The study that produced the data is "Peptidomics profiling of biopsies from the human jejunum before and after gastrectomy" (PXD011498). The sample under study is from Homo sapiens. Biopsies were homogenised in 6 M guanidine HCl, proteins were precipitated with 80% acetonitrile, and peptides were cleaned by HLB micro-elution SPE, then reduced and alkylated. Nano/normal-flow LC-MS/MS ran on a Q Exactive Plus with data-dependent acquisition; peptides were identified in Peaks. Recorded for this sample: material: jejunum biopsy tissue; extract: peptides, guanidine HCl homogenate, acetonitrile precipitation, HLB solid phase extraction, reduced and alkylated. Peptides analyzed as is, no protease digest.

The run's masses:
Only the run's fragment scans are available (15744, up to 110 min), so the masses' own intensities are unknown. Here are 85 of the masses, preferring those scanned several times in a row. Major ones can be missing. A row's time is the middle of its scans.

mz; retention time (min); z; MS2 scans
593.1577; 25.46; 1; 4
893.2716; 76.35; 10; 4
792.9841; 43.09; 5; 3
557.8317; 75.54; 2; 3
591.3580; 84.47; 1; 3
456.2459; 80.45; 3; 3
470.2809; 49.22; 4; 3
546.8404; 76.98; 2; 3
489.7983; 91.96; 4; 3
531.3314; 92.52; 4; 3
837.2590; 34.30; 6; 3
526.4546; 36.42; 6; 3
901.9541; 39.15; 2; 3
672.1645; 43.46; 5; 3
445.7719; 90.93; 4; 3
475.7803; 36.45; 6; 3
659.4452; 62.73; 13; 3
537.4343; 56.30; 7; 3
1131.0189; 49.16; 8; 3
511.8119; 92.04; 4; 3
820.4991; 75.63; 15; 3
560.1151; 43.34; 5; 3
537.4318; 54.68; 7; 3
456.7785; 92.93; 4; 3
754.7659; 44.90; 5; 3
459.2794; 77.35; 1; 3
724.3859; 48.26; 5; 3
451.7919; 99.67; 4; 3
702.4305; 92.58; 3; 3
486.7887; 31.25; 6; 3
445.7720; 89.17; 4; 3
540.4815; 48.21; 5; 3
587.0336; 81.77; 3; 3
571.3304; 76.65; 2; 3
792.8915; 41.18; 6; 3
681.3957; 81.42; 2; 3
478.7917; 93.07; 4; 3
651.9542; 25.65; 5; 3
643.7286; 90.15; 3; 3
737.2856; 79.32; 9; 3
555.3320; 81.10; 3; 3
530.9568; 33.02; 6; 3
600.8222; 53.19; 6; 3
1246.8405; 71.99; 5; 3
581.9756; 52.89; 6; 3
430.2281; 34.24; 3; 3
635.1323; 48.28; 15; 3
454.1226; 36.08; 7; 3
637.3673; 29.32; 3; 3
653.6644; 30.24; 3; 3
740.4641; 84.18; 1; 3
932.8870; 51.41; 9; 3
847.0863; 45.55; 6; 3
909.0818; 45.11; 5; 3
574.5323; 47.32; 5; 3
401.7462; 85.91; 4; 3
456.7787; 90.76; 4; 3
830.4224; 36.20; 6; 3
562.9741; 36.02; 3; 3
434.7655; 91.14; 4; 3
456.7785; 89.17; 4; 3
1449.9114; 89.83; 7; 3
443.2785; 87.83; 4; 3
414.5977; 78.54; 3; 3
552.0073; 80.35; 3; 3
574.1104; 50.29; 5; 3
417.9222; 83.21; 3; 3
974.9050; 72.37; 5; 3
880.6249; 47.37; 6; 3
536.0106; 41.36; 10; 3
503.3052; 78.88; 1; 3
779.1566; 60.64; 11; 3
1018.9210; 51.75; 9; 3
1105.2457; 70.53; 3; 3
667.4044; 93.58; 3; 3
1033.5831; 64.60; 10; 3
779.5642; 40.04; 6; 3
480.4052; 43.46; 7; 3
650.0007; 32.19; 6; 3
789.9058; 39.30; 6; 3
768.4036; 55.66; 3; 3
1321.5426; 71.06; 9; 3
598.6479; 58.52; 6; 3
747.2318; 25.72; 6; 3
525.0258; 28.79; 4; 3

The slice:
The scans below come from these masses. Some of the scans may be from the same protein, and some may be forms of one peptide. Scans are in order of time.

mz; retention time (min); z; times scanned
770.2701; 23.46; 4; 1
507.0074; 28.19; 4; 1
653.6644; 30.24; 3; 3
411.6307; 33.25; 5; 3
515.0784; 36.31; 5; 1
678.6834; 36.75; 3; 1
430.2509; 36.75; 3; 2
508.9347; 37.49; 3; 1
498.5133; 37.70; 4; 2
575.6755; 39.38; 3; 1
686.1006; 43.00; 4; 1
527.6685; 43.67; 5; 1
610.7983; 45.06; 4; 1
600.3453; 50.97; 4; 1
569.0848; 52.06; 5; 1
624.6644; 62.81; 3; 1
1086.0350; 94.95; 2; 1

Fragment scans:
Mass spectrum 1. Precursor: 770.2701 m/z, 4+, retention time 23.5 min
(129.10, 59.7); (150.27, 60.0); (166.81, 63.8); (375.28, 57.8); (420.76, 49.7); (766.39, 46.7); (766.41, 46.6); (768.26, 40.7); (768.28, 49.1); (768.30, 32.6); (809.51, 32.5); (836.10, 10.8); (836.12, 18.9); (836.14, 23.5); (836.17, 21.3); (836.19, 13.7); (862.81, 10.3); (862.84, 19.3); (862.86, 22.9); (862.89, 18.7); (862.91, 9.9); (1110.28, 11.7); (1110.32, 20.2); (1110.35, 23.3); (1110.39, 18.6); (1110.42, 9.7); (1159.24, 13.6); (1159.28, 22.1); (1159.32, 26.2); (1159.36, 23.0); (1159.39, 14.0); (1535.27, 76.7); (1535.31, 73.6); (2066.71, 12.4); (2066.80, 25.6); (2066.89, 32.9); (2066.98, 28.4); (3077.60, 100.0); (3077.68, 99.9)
Marked peaks: -
Best hit: no peptide assigned

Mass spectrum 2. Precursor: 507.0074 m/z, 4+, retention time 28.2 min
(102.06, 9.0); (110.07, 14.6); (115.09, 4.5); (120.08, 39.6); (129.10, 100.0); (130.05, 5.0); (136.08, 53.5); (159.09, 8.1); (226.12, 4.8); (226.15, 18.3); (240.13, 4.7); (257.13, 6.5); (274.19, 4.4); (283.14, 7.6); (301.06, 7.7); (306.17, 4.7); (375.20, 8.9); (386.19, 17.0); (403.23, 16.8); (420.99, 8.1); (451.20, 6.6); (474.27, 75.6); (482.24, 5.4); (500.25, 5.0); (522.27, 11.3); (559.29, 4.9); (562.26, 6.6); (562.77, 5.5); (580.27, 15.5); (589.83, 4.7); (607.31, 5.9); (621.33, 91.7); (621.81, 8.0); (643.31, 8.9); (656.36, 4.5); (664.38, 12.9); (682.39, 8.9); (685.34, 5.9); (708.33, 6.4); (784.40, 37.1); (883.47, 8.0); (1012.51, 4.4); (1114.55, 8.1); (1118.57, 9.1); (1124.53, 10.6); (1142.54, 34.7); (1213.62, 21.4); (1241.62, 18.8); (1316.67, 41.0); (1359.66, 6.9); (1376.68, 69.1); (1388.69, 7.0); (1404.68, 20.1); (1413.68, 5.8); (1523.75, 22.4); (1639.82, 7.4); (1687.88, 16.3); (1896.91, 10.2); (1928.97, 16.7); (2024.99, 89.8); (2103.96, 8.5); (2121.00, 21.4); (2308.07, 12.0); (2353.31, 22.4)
Marked peaks: 274.19 = y2, 403.23 = y3, 474.27 = y4, 621.33 = y5, 784.40 = y6, 883.47 = y7, 1012.51 = y8, 1639.82 = y13, 643.31 = y15+++, 226.15 = b2, 386.19 = b3, 306.17 = b5++, 1142.54 = b9, 1241.62 = b10, 1404.68 = b11, 1124.53 = b9-H2O, 562.77 = b9-H2O++, 1114.55 = a9, 1213.62 = a10, 1376.68 = a11, 102.06 = imm(E), 120.08 = imm(F), 136.08 = imm(Y)
Best hit: PKC[Carbamidomethyl]PKC[Carbamidomethyl]NKEVYFAERV
Chance of being right: 0.99

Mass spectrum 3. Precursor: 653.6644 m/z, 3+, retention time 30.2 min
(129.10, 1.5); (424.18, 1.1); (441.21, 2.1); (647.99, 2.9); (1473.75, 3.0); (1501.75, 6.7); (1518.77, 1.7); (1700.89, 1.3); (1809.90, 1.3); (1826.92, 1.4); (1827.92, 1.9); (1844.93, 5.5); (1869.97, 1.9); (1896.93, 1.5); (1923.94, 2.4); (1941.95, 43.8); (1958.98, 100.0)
Marked peaks: 441.21 = y4, 1700.89 = y16, 1518.77 = b14, 1826.92 = b17, 424.18 = y4-NH3, 1501.75 = b14-NH3, 1809.90 = b17-NH3, 647.99 = precursor-NH3+++, 1958.98 = precursor, 1827.92 = b17 iso1
Best hit: [Acetyl]-SETSRTAFGGRRAVPPNN
Chance of being right: 0.60
Could also be: something else, 0.40

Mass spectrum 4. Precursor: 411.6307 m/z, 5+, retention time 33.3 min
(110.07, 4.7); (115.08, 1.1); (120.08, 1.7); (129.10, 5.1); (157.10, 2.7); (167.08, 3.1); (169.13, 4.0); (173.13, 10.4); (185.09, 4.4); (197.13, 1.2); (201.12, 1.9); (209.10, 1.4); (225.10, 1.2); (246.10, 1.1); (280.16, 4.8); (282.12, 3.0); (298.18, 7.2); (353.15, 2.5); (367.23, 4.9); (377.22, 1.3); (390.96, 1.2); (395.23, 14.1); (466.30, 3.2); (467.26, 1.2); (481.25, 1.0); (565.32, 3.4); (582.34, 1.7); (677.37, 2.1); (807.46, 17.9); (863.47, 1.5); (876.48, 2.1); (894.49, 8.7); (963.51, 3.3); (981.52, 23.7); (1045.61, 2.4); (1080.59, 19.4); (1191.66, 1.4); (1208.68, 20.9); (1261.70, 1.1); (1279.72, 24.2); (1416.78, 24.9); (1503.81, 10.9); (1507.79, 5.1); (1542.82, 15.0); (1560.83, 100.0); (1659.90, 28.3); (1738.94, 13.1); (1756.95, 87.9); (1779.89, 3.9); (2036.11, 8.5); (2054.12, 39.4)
Marked peaks: 582.34 = y5, 807.46 = y7, 894.49 = y8, 981.52 = y9, 1080.59 = y10, 1208.68 = y11, 1279.72 = y12, 1416.78 = y13, 1503.81 = y14, 1560.83 = y15, 1659.90 = y16, 1756.95 = y17, 185.09 = b2, 298.18 = b3, 395.23 = b4, 863.47 = b17++, 565.32 = y5-NH3, 876.48 = y8-H2O, 963.51 = y9-H2O, 1191.66 = y11-NH3, 1542.82 = y15-H2O, 1738.94 = y17-H2O, 167.08 = b2-H2O, 280.16 = b3-H2O, 377.22 = b4-H2O, 157.10 = a2, 367.23 = a4, 2054.12 = precursor, 169.13 = int. PV-CO, 173.13 = int. SL-CO, 197.13 = int. PV, 201.12 = int. SL, 209.10 = int. HA, 225.10 = int. SH, 282.12 = int. GSH, 353.15 = int. GSHA, 110.07 = imm(H)
Best hit: PSLPVGSHAKVSSPQPRGPR
Chance of being right: 0.99

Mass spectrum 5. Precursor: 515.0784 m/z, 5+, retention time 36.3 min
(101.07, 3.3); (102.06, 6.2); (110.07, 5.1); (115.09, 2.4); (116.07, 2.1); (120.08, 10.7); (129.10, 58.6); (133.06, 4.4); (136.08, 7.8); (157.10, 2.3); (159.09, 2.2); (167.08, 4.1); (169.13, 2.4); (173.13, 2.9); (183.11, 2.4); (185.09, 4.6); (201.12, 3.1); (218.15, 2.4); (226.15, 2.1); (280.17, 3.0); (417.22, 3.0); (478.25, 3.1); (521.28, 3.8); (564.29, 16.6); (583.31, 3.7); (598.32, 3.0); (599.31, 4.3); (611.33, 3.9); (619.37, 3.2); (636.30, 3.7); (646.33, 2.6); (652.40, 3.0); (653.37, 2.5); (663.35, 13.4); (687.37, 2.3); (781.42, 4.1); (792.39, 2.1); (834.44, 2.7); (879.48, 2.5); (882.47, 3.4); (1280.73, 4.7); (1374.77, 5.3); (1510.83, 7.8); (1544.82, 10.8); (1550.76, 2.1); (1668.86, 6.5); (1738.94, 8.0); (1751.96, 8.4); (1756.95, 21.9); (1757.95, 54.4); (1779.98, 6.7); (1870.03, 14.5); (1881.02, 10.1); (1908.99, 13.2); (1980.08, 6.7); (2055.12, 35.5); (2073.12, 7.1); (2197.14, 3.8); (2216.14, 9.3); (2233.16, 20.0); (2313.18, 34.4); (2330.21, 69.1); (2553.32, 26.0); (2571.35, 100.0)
Marked peaks: 133.06 = y1, 417.22 = y3, 564.29 = y4, 663.35 = y5, 792.39 = y6, 1374.77 = y11, 2073.12 = y18, 2233.16 = y19, 2330.21 = y20, 599.31 = b11++, 1779.98 = b16, 1908.99 = b17, 646.33 = y5-NH3, 2055.12 = y18-H2O, 2216.14 = y19-NH3, 2313.18 = y20-NH3, 1751.96 = a16, 2571.35 = precursor, 101.07 = imm(Q), 102.06 = imm(E), 120.08 = imm(F)
Best hit: [Acetyl]-AKPC[Carbamidomethyl]GVRLSGEARKQVEVFRQN
Chance of being right: 0.90

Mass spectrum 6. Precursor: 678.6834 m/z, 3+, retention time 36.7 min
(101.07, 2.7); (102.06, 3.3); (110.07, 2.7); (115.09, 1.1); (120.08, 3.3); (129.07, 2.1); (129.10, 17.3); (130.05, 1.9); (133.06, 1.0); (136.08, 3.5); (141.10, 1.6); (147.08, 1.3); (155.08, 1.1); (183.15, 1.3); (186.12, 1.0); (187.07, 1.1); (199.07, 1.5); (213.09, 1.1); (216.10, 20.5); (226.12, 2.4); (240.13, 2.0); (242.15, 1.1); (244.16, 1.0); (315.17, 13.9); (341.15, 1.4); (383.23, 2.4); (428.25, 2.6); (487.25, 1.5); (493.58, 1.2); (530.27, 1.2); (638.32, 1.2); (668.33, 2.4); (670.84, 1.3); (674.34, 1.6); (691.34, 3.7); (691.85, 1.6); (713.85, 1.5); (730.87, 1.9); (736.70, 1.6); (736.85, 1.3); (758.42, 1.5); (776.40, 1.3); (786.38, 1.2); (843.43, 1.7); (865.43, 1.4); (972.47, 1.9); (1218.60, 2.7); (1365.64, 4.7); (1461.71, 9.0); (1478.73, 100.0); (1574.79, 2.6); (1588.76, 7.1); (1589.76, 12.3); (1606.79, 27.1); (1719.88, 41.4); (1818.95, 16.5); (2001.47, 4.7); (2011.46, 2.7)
Marked peaks: 691.34 = y12++, 1478.73 = y13, 1606.79 = y14, 1719.88 = y15, 1818.95 = y16, 216.10 = b2, 315.17 = b3, 428.25 = b4, 1461.71 = y13-NH3, 730.87 = y13-H2O++, 1589.76 = y14-NH3, 199.07 = b2-NH3, 226.12 = int. QP, 242.15 = int. LQ, 101.07 = imm(Q), 102.06 = imm(E)
Best hit: TNVLQPPANRPQERGDEL
Chance of being right: 0.90

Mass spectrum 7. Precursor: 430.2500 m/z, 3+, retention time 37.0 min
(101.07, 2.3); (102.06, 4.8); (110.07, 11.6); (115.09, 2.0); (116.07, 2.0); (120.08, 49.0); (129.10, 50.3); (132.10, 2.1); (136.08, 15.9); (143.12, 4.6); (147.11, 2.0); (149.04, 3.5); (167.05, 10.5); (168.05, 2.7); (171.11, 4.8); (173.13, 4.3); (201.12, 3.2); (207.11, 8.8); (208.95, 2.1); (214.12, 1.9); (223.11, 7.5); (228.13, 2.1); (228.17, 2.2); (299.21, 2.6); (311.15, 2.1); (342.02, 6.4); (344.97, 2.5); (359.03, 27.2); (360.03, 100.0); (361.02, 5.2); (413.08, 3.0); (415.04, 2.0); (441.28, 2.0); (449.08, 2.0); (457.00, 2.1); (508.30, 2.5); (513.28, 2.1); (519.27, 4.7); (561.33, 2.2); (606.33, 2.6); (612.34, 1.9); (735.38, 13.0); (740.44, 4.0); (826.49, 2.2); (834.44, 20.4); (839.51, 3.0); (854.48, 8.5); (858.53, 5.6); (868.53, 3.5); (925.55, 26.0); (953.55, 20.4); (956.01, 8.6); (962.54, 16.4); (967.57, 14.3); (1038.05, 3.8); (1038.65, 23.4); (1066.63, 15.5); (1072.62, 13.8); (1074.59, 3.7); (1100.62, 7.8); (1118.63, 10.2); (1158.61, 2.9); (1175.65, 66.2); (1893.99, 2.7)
Marked peaks: 223.11 = y2, 606.33 = y5, 735.38 = y6, 834.44 = y7, 962.54 = y8, 1118.63 = y10, 1175.65 = y11, 171.11 = b2, 228.13 = b3, 839.51 = b8, 967.57 = b9, 1066.63 = b10, 1100.62 = y10-H2O, 143.12 = a2, 214.12 = int. GGV, 101.07 = imm(Q), 102.06 = imm(E), 120.08 = imm(F)
Best hit: LGGVKVERQVFG
Chance of being right: 0.99

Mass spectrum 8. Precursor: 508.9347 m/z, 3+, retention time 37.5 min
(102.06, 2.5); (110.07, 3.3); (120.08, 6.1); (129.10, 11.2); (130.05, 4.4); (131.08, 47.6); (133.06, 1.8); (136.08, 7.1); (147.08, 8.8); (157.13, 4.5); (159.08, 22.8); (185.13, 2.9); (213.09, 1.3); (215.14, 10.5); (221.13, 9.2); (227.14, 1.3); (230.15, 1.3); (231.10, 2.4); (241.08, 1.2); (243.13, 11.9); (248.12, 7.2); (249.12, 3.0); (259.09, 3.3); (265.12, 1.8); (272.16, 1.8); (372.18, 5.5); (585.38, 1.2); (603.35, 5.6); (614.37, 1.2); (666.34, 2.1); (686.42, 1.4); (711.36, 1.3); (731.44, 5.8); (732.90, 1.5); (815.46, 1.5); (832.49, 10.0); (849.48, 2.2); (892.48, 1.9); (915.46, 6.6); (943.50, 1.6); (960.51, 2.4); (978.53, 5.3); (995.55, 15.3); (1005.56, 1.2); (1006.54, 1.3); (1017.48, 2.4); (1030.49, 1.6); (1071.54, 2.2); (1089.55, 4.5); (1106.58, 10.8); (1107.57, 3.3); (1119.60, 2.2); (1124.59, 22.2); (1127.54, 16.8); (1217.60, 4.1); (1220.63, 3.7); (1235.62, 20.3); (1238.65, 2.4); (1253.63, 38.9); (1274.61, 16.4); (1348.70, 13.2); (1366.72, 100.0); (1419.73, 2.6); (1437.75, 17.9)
Marked peaks: 147.08 = y1, 248.12 = y2, 603.35 = y5, 731.44 = y6, 832.49 = y7, 995.55 = y8, 1124.59 = y9, 1253.63 = y10, 1366.72 = y11, 1437.75 = y12, 159.08 = b2, 272.16 = b3, 130.05 = y1-NH3, 231.10 = y2-NH3, 815.46 = y7-NH3, 978.53 = y8-NH3, 1106.58 = y9-H2O, 1107.57 = y9-NH3, 1235.62 = y10-H2O, 1348.70 = y11-H2O, 1419.73 = y12-H2O, 131.08 = a2, 157.13 = int. AL-CO, 185.13 = int. AL, 215.14 = int. LE-CO, 230.15 = int. TK, 241.08 = int. EE-H2O, 243.13 = int. LE, 259.09 = int. EE, 265.12 = int. YT, 372.18 = int. LEE, 102.06 = imm(E), 136.08 = imm(Y)
Best hit: SALEEYTKKLNTQ
Chance of being right: 0.99

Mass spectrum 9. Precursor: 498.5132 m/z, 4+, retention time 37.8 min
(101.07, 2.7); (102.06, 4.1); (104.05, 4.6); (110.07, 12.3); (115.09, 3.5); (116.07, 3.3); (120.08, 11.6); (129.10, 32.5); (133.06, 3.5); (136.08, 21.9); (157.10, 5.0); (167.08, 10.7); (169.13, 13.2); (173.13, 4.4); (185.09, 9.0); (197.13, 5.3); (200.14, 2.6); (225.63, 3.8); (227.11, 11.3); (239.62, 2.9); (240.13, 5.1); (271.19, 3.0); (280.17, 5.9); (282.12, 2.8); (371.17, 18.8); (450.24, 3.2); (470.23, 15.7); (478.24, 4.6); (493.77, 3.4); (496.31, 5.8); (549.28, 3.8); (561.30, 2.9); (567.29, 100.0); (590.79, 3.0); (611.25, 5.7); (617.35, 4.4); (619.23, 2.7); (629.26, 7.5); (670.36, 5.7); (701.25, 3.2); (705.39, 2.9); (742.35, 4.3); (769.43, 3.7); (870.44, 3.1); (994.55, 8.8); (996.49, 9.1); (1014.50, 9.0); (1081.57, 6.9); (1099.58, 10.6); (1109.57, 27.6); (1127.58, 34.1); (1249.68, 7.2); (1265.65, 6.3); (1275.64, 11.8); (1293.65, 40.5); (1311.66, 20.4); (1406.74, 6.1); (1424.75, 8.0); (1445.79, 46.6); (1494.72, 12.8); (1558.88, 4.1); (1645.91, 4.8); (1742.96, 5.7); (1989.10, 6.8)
Marked peaks: 227.11 = y2, 371.17 = y4, 470.23 = y5, 567.29 = y6, 1014.50 = b9, 1127.58 = b10, 1311.66 = b12, 1424.75 = b13, 549.28 = y6-H2O, 240.13 = b2-H2O, 996.49 = b9-H2O, 1109.57 = b10-H2O, 1293.65 = b12-H2O, 1406.74 = b13-H2O, 102.06 = a1, 1099.58 = a10, 129.10 = int. VG-CO, 157.10 = int. VG, 167.08 = int. PS-H2O, 169.13 = int. PV-CO, 185.09 = int. PS, 197.13 = int. PV, 282.12 = int. GSH, 478.24 = int. PVGSH, 110.07 = imm(H), 120.08 = imm(F)
Best hit: EKKEGHFSALPSLPVGSHA
Chance of being right: 0.90

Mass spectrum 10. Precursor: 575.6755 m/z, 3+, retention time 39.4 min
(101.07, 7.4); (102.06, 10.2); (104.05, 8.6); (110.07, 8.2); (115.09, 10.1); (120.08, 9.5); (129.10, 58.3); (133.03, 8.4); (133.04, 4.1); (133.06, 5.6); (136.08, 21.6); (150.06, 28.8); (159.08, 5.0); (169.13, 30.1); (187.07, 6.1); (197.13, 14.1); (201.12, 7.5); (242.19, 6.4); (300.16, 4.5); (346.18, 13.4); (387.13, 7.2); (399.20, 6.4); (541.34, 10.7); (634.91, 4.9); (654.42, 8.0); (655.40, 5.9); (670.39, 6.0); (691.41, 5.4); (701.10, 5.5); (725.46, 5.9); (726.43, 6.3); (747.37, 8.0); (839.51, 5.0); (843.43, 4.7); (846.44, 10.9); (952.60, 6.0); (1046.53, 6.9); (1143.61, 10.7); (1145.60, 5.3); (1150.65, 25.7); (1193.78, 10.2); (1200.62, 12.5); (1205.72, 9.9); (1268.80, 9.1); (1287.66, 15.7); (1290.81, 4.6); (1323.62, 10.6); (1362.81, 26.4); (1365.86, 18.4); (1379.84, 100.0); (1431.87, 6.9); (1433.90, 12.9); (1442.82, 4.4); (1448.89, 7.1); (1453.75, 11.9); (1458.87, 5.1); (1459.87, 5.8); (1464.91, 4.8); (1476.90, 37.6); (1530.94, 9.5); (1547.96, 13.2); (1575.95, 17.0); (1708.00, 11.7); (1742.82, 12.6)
Marked peaks: 150.06 = y1, 346.18 = y3, 187.07 = b2, 300.16 = b3, 541.34 = b5, 654.42 = b6, 725.46 = b7, 1379.84 = b13, 1476.90 = b14, 1575.95 = b15, 1362.81 = b13-NH3, 1458.87 = b14-H2O, 1459.87 = b14-NH3, 159.08 = a2, 1448.89 = a14, 1547.96 = a15, 399.20 = int. AQAQ, 101.07 = imm(Q), 104.05 = imm(M)
Best hit: ADLKLLAKKAQAQPVM
Chance of being right: 0.99

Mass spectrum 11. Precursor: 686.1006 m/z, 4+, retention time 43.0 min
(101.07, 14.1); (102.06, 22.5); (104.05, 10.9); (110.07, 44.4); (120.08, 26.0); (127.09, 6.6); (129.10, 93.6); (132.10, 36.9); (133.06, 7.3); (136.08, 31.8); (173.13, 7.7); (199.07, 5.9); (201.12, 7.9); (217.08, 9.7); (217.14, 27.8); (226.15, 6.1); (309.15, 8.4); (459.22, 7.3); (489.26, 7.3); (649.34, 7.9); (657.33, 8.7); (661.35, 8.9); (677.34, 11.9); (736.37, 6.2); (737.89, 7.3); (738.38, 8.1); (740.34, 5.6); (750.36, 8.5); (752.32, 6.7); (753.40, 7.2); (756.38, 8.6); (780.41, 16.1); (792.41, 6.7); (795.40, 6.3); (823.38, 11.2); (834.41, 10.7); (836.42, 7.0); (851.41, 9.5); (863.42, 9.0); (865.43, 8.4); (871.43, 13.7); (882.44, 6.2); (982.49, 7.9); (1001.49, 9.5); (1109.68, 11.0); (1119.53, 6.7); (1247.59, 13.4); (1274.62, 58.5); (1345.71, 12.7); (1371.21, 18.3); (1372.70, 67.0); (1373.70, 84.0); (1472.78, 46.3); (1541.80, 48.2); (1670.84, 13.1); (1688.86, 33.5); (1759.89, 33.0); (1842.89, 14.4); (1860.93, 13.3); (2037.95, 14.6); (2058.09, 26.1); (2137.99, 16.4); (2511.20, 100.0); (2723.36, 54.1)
Marked peaks: 132.10 = y1, 753.40 = y6, 982.49 = y8, 1274.62 = b11, 1373.70 = b12, 1472.78 = b13, 780.41 = b14++, 1688.86 = b15, 1759.89 = b16, 1860.93 = b17, 2511.20 = b22, 736.37 = y6-NH3, 2137.99 = y19-NH3, 1541.80 = b14-H2O, 1670.84 = b15-H2O, 836.42 = b15-NH3++, 871.43 = b16-H2O++, 1842.89 = b17-H2O, 1247.59 = b22-NH3++, 217.14 = a2, 1345.71 = a12, 199.07 = int. SE-H2O, 217.08 = int. SE, 101.07 = imm(Q), 102.06 = imm(E), 104.05 = imm(M), 110.07 = imm(H)
Best hit: MIKTIETRDGEVVSEATQQQHEVL
Chance of being right: 0.90

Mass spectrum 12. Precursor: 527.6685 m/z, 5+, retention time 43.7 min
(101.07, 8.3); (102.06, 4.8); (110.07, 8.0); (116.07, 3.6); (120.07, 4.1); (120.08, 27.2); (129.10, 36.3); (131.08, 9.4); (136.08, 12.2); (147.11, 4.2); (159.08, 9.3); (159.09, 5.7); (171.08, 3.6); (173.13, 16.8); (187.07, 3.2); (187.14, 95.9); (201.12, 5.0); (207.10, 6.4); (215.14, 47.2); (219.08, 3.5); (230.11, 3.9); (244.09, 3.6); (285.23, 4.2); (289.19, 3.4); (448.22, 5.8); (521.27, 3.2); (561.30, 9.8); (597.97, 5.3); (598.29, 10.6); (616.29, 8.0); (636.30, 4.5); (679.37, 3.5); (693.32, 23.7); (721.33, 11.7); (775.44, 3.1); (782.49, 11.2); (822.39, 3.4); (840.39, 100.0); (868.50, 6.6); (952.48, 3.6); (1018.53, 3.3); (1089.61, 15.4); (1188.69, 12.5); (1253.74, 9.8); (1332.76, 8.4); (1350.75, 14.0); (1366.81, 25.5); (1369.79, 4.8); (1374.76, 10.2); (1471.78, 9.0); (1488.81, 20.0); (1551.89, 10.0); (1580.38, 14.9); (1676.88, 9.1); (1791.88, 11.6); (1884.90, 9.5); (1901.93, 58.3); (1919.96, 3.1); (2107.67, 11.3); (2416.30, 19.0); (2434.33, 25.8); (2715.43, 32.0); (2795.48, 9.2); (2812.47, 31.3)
Marked peaks: 147.11 = y1, 1089.61 = y9, 1188.69 = y10, 1374.76 = y11, 1488.81 = y12, 1676.88 = y14, 1791.88 = y15, 597.97 = y15+++, 1919.96 = y16, 159.08 = b2, 616.29 = b7, 129.10 = y1-H2O, 679.37 = y11-NH3++, 1471.78 = y12-NH3, 1901.93 = y16-H2O, 131.08 = a2, 244.09 = int. GEG, 101.07 = imm(Q), 102.06 = imm(E), 159.09 = imm(W)
Best hit: SALTGEGVQDGMNWVC[Carbamidomethyl]KNVNAKKK
Chance of being right: 0.90

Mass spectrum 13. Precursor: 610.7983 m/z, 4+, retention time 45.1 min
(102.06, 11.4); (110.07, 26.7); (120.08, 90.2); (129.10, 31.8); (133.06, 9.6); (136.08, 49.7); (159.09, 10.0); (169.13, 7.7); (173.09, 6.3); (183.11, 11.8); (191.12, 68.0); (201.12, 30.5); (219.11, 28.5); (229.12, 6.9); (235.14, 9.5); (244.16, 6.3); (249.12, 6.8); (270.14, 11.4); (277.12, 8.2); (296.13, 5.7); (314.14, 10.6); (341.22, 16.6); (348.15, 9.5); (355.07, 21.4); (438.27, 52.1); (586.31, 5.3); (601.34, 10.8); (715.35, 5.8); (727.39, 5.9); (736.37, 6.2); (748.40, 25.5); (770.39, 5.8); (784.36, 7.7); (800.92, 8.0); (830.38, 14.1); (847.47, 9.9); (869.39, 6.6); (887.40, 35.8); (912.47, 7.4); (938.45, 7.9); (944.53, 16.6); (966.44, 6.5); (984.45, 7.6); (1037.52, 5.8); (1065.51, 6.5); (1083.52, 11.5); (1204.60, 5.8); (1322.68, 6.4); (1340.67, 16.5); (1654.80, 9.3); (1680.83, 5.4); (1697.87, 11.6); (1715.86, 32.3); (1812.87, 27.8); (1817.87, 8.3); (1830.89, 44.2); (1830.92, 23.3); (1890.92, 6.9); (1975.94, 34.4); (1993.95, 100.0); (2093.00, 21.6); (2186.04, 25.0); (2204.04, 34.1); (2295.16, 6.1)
Marked peaks: 314.14 = y3, 784.36 = y7, 912.47 = y8, 1340.67 = y11, 727.39 = y12++, 800.92 = y13++, 1715.86 = y14, 1830.89 = y15, 1993.95 = y16, 2093.00 = y17, 219.11 = b2, 348.15 = b3, 296.13 = y3-H2O, 1322.68 = y11-H2O, 1812.87 = y15-H2O, 1975.94 = y16-H2O, 2204.04 = y18-H2O, 191.12 = a2, 201.12 = int. EV-CO, 229.12 = int. EV, 249.12 = int. FE-CO, 277.12 = int. FE, 102.06 = imm(E), 110.07 = imm(H), 120.08 = imm(F), 136.08 = imm(Y)
Best hit: AFEVYDDFLHYKKGIYHHTG
Chance of being right: 0.99

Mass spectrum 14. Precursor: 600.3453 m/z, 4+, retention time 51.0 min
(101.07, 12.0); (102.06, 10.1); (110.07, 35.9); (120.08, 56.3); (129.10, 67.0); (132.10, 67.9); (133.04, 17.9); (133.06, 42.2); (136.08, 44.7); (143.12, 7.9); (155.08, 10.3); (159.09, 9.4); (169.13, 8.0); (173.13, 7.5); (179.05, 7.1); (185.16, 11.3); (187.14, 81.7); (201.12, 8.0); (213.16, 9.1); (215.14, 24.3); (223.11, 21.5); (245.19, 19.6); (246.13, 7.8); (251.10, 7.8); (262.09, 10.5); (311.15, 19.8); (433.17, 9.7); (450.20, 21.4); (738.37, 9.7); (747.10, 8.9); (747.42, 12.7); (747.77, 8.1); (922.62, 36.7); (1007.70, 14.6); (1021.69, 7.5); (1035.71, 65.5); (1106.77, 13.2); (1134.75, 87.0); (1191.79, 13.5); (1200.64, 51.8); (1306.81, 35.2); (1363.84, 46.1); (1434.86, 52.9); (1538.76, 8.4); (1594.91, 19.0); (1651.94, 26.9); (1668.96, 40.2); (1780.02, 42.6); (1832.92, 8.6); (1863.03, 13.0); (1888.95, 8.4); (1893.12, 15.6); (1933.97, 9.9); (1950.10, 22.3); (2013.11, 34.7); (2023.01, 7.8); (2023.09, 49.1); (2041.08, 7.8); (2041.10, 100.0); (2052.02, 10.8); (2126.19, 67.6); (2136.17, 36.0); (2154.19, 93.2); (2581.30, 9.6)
Marked peaks: 132.10 = y1, 245.19 = y2, 922.62 = b8, 1035.71 = b9, 1191.79 = b11, 1306.81 = b12, 1363.84 = b13, 1434.86 = b14, 1594.91 = b15, 1651.94 = b16, 1780.02 = b17, 2041.10 = b19, 2154.19 = b20, 1863.03 = b18-H2O, 2023.09 = b19-H2O, 2136.17 = b20-H2O, 1007.70 = a9, 2013.11 = a19, 2126.19 = a20, 185.16 = int. LV-CO, 213.16 = int. LV, 262.09 = int. TC[Carbamidomethyl], 133.04 = imm(C(cam))
Best hit: [Acetyl]-AAIRKKLVIVGDGAC[Carbamidomethyl]GKTC[Carbamidomethyl]LLI
Chance of being right: 0.99

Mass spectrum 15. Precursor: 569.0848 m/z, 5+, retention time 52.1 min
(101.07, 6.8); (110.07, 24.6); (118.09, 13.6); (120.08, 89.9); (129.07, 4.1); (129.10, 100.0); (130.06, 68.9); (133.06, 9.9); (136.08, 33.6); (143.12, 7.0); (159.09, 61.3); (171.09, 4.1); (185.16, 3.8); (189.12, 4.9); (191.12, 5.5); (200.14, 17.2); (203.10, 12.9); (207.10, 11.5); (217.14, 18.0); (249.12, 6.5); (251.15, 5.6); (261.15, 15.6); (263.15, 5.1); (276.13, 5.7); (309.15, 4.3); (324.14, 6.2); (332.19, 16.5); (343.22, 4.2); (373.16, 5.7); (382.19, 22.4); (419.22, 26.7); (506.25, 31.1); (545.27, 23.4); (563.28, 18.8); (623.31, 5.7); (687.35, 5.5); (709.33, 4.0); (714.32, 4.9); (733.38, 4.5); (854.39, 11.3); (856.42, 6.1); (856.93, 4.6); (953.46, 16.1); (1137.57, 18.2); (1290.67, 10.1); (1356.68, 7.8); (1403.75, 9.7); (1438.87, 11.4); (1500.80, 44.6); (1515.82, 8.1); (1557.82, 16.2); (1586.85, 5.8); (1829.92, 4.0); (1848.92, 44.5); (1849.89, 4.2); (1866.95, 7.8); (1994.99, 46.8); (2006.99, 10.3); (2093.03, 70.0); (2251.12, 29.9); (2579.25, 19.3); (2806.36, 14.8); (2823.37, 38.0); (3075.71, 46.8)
Marked peaks: 133.06 = y1, 261.15 = y2, 332.19 = y3, 419.22 = y4, 506.25 = y5, 563.28 = y6, 1137.57 = y20++, 382.19 = b3, 854.39 = b7, 953.46 = b8, 1356.68 = b11, 2093.03 = b17, 545.27 = y6-H2O, 2579.25 = y22-H2O, 217.14 = a2, 200.14 = int. AK, 251.15 = int. LH, 276.13 = int. FQ, 324.14 = int. HW, 110.07 = imm(H), 120.08 = imm(F), 159.09 = imm(W)
Best hit: MLHWSQAVKFQKFQAFDWGSSAKN
Chance of being right: 0.99

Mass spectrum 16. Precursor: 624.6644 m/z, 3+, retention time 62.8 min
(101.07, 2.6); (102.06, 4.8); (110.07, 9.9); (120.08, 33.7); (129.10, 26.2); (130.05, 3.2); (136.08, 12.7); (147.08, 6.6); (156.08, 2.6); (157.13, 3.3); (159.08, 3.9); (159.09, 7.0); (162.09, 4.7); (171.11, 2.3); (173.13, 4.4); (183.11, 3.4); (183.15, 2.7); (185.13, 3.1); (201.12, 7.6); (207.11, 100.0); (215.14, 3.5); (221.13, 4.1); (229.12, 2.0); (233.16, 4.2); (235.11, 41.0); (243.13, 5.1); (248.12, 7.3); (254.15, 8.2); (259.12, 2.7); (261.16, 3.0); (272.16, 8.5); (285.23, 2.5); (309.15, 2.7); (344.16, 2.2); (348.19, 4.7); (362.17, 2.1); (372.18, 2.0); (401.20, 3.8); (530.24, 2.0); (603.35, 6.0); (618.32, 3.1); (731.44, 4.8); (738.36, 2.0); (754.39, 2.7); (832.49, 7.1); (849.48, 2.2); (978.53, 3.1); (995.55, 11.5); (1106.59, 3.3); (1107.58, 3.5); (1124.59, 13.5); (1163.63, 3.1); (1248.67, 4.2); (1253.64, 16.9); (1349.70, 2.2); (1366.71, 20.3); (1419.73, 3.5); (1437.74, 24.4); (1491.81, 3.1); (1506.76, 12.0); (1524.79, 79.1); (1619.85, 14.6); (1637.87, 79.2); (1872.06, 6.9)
Relative to scan 8, this peptide measures about 347.19 Da heavier. Shared peaks include scan 8's y2, y5, y6, y7, y8, y9, y10 and y11.
Marked peaks: 147.08 = y1, 248.12 = y2, 362.17 = y3, 603.35 = y5, 731.44 = y6, 832.49 = y7, 995.55 = y8, 1124.59 = y9, 1253.64 = y10, 1366.71 = y11, 1524.79 = y13, 1637.87 = y14, 235.11 = b2, 348.19 = b3, 130.05 = y1-NH3, 344.16 = y3-H2O, 978.53 = y8-NH3, 1106.59 = y9-H2O, 1107.58 = y9-NH3, 618.32 = y10-H2O++, 754.39 = y13-NH3++, 1619.85 = y14-H2O, 207.11 = a2, 157.13 = int. AL-CO, 159.08 = int. SA, 173.13 = int. LS-CO, 183.11 = int. LS-H2O, 185.13 = int. AL, 201.12 = int. LS, 215.14 = int. LE-CO, 233.16 = int. FL-CO, 243.13 = int. LE, 254.15 = int. LSA-H2O, 261.16 = int. FL, 272.16 = int. LSA, 372.18 = int. LEE, 401.20 = int. SALE, 101.07 = imm(Q), 102.06 = imm(E), 120.08 = imm(F), 136.08 = imm(Y)
Best hit: SFLSALEEYTKKLNTQ
Chance of being right: 0.99

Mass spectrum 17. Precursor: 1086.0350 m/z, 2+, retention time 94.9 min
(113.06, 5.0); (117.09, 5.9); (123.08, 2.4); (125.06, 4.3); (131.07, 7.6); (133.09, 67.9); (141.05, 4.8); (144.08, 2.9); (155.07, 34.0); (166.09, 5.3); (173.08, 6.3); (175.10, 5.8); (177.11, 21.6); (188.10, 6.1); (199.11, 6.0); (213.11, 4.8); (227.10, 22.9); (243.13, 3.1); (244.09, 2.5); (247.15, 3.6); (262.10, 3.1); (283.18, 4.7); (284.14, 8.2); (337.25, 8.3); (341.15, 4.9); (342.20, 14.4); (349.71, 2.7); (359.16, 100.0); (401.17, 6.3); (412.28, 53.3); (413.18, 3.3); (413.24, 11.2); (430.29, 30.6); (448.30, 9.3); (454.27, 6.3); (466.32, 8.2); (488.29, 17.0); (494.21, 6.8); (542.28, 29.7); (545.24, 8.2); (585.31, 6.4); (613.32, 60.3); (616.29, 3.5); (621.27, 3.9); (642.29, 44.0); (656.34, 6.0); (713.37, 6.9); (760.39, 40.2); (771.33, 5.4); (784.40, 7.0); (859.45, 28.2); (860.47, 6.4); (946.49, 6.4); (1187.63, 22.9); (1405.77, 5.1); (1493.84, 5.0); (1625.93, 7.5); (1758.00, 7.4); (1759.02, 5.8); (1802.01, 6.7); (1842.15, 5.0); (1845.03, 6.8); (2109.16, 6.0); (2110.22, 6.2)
Marked peaks: 262.10 = y2, 359.16 = y3, 545.24 = y4, 642.29 = y5, 771.33 = y6, 243.13 = b2, 342.20 = b3, 413.24 = b4, 542.28 = b5, 613.32 = b6, 760.39 = b7, 859.45 = b8, 946.49 = b9, 1187.63 = b11, 244.09 = y2-H2O, 341.15 = y3-H2O, 199.11 = int. EP-CO, 227.10 = int. EP, 284.14 = int. PW, 413.18 = int. EPW
Best hit: [Acetyl]-SLVAEAFVSQIAAAEPWPEN
Chance of being right: 0.99

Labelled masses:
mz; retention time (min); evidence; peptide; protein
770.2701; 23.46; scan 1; no label; -
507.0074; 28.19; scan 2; PKC[Carbamidomethyl]PKC[Carbamidomethyl]NKEVYFAERV; CRIP1
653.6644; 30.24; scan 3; [Acetyl]-SETSRTAFGGRRAVPPNN (uncertain); F13A1, if the peptide is right
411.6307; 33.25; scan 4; PSLPVGSHAKVSSPQPRGPR; GIP
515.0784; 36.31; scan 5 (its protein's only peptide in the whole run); [Acetyl]-AKPC[Carbamidomethyl]GVRLSGEARKQVEVFRQN; PSME2 (rests on one peptide)
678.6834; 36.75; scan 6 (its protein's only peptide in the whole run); TNVLQPPANRPQERGDEL; TGFBI (rests on one peptide)
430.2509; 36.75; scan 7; LGGVKVERQVFG; CTSD
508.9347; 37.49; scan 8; SALEEYTKKLNTQ; APOA1
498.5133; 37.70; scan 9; EKKEGHFSALPSLPVGSHA; GIP
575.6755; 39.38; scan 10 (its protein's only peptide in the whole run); ADLKLLAKKAQAQPVM; ATP5PB (rests on one peptide)
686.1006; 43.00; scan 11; MIKTIETRDGEVVSEATQQQHEVL; DES
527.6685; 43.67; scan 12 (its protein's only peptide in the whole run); SALTGEGVQDGMNWVC[Carbamidomethyl]KNVNAKKK; ARL3 (rests on one peptide)
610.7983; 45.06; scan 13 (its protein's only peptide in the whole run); AFEVYDDFLHYKKGIYHHTG; CTSC (rests on one peptide)
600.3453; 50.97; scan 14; [Acetyl]-AAIRKKLVIVGDGAC[Carbamidomethyl]GKTC[Carbamidomethyl]LLI; RHOA (or a close relative)
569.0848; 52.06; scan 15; MLHWSQAVKFQKFQAFDWGSSAKN; LIPA
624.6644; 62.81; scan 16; SFLSALEEYTKKLNTQ; APOA1
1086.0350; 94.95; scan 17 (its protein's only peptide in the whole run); [Acetyl]-SLVAEAFVSQIAAAEPWPEN; MTX2 (rests on one peptide)

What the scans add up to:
- Scans 4 and 9: 2 peptides of Gastric inhibitory polypeptide (GIP, P09681). These scans cover residues 22-51 of its 153 residues.
- Scans 8 and 16: 2 peptides of Apolipoprotein A-I (APOA1, P02647). These scans cover residues 252-267 of its 267 residues.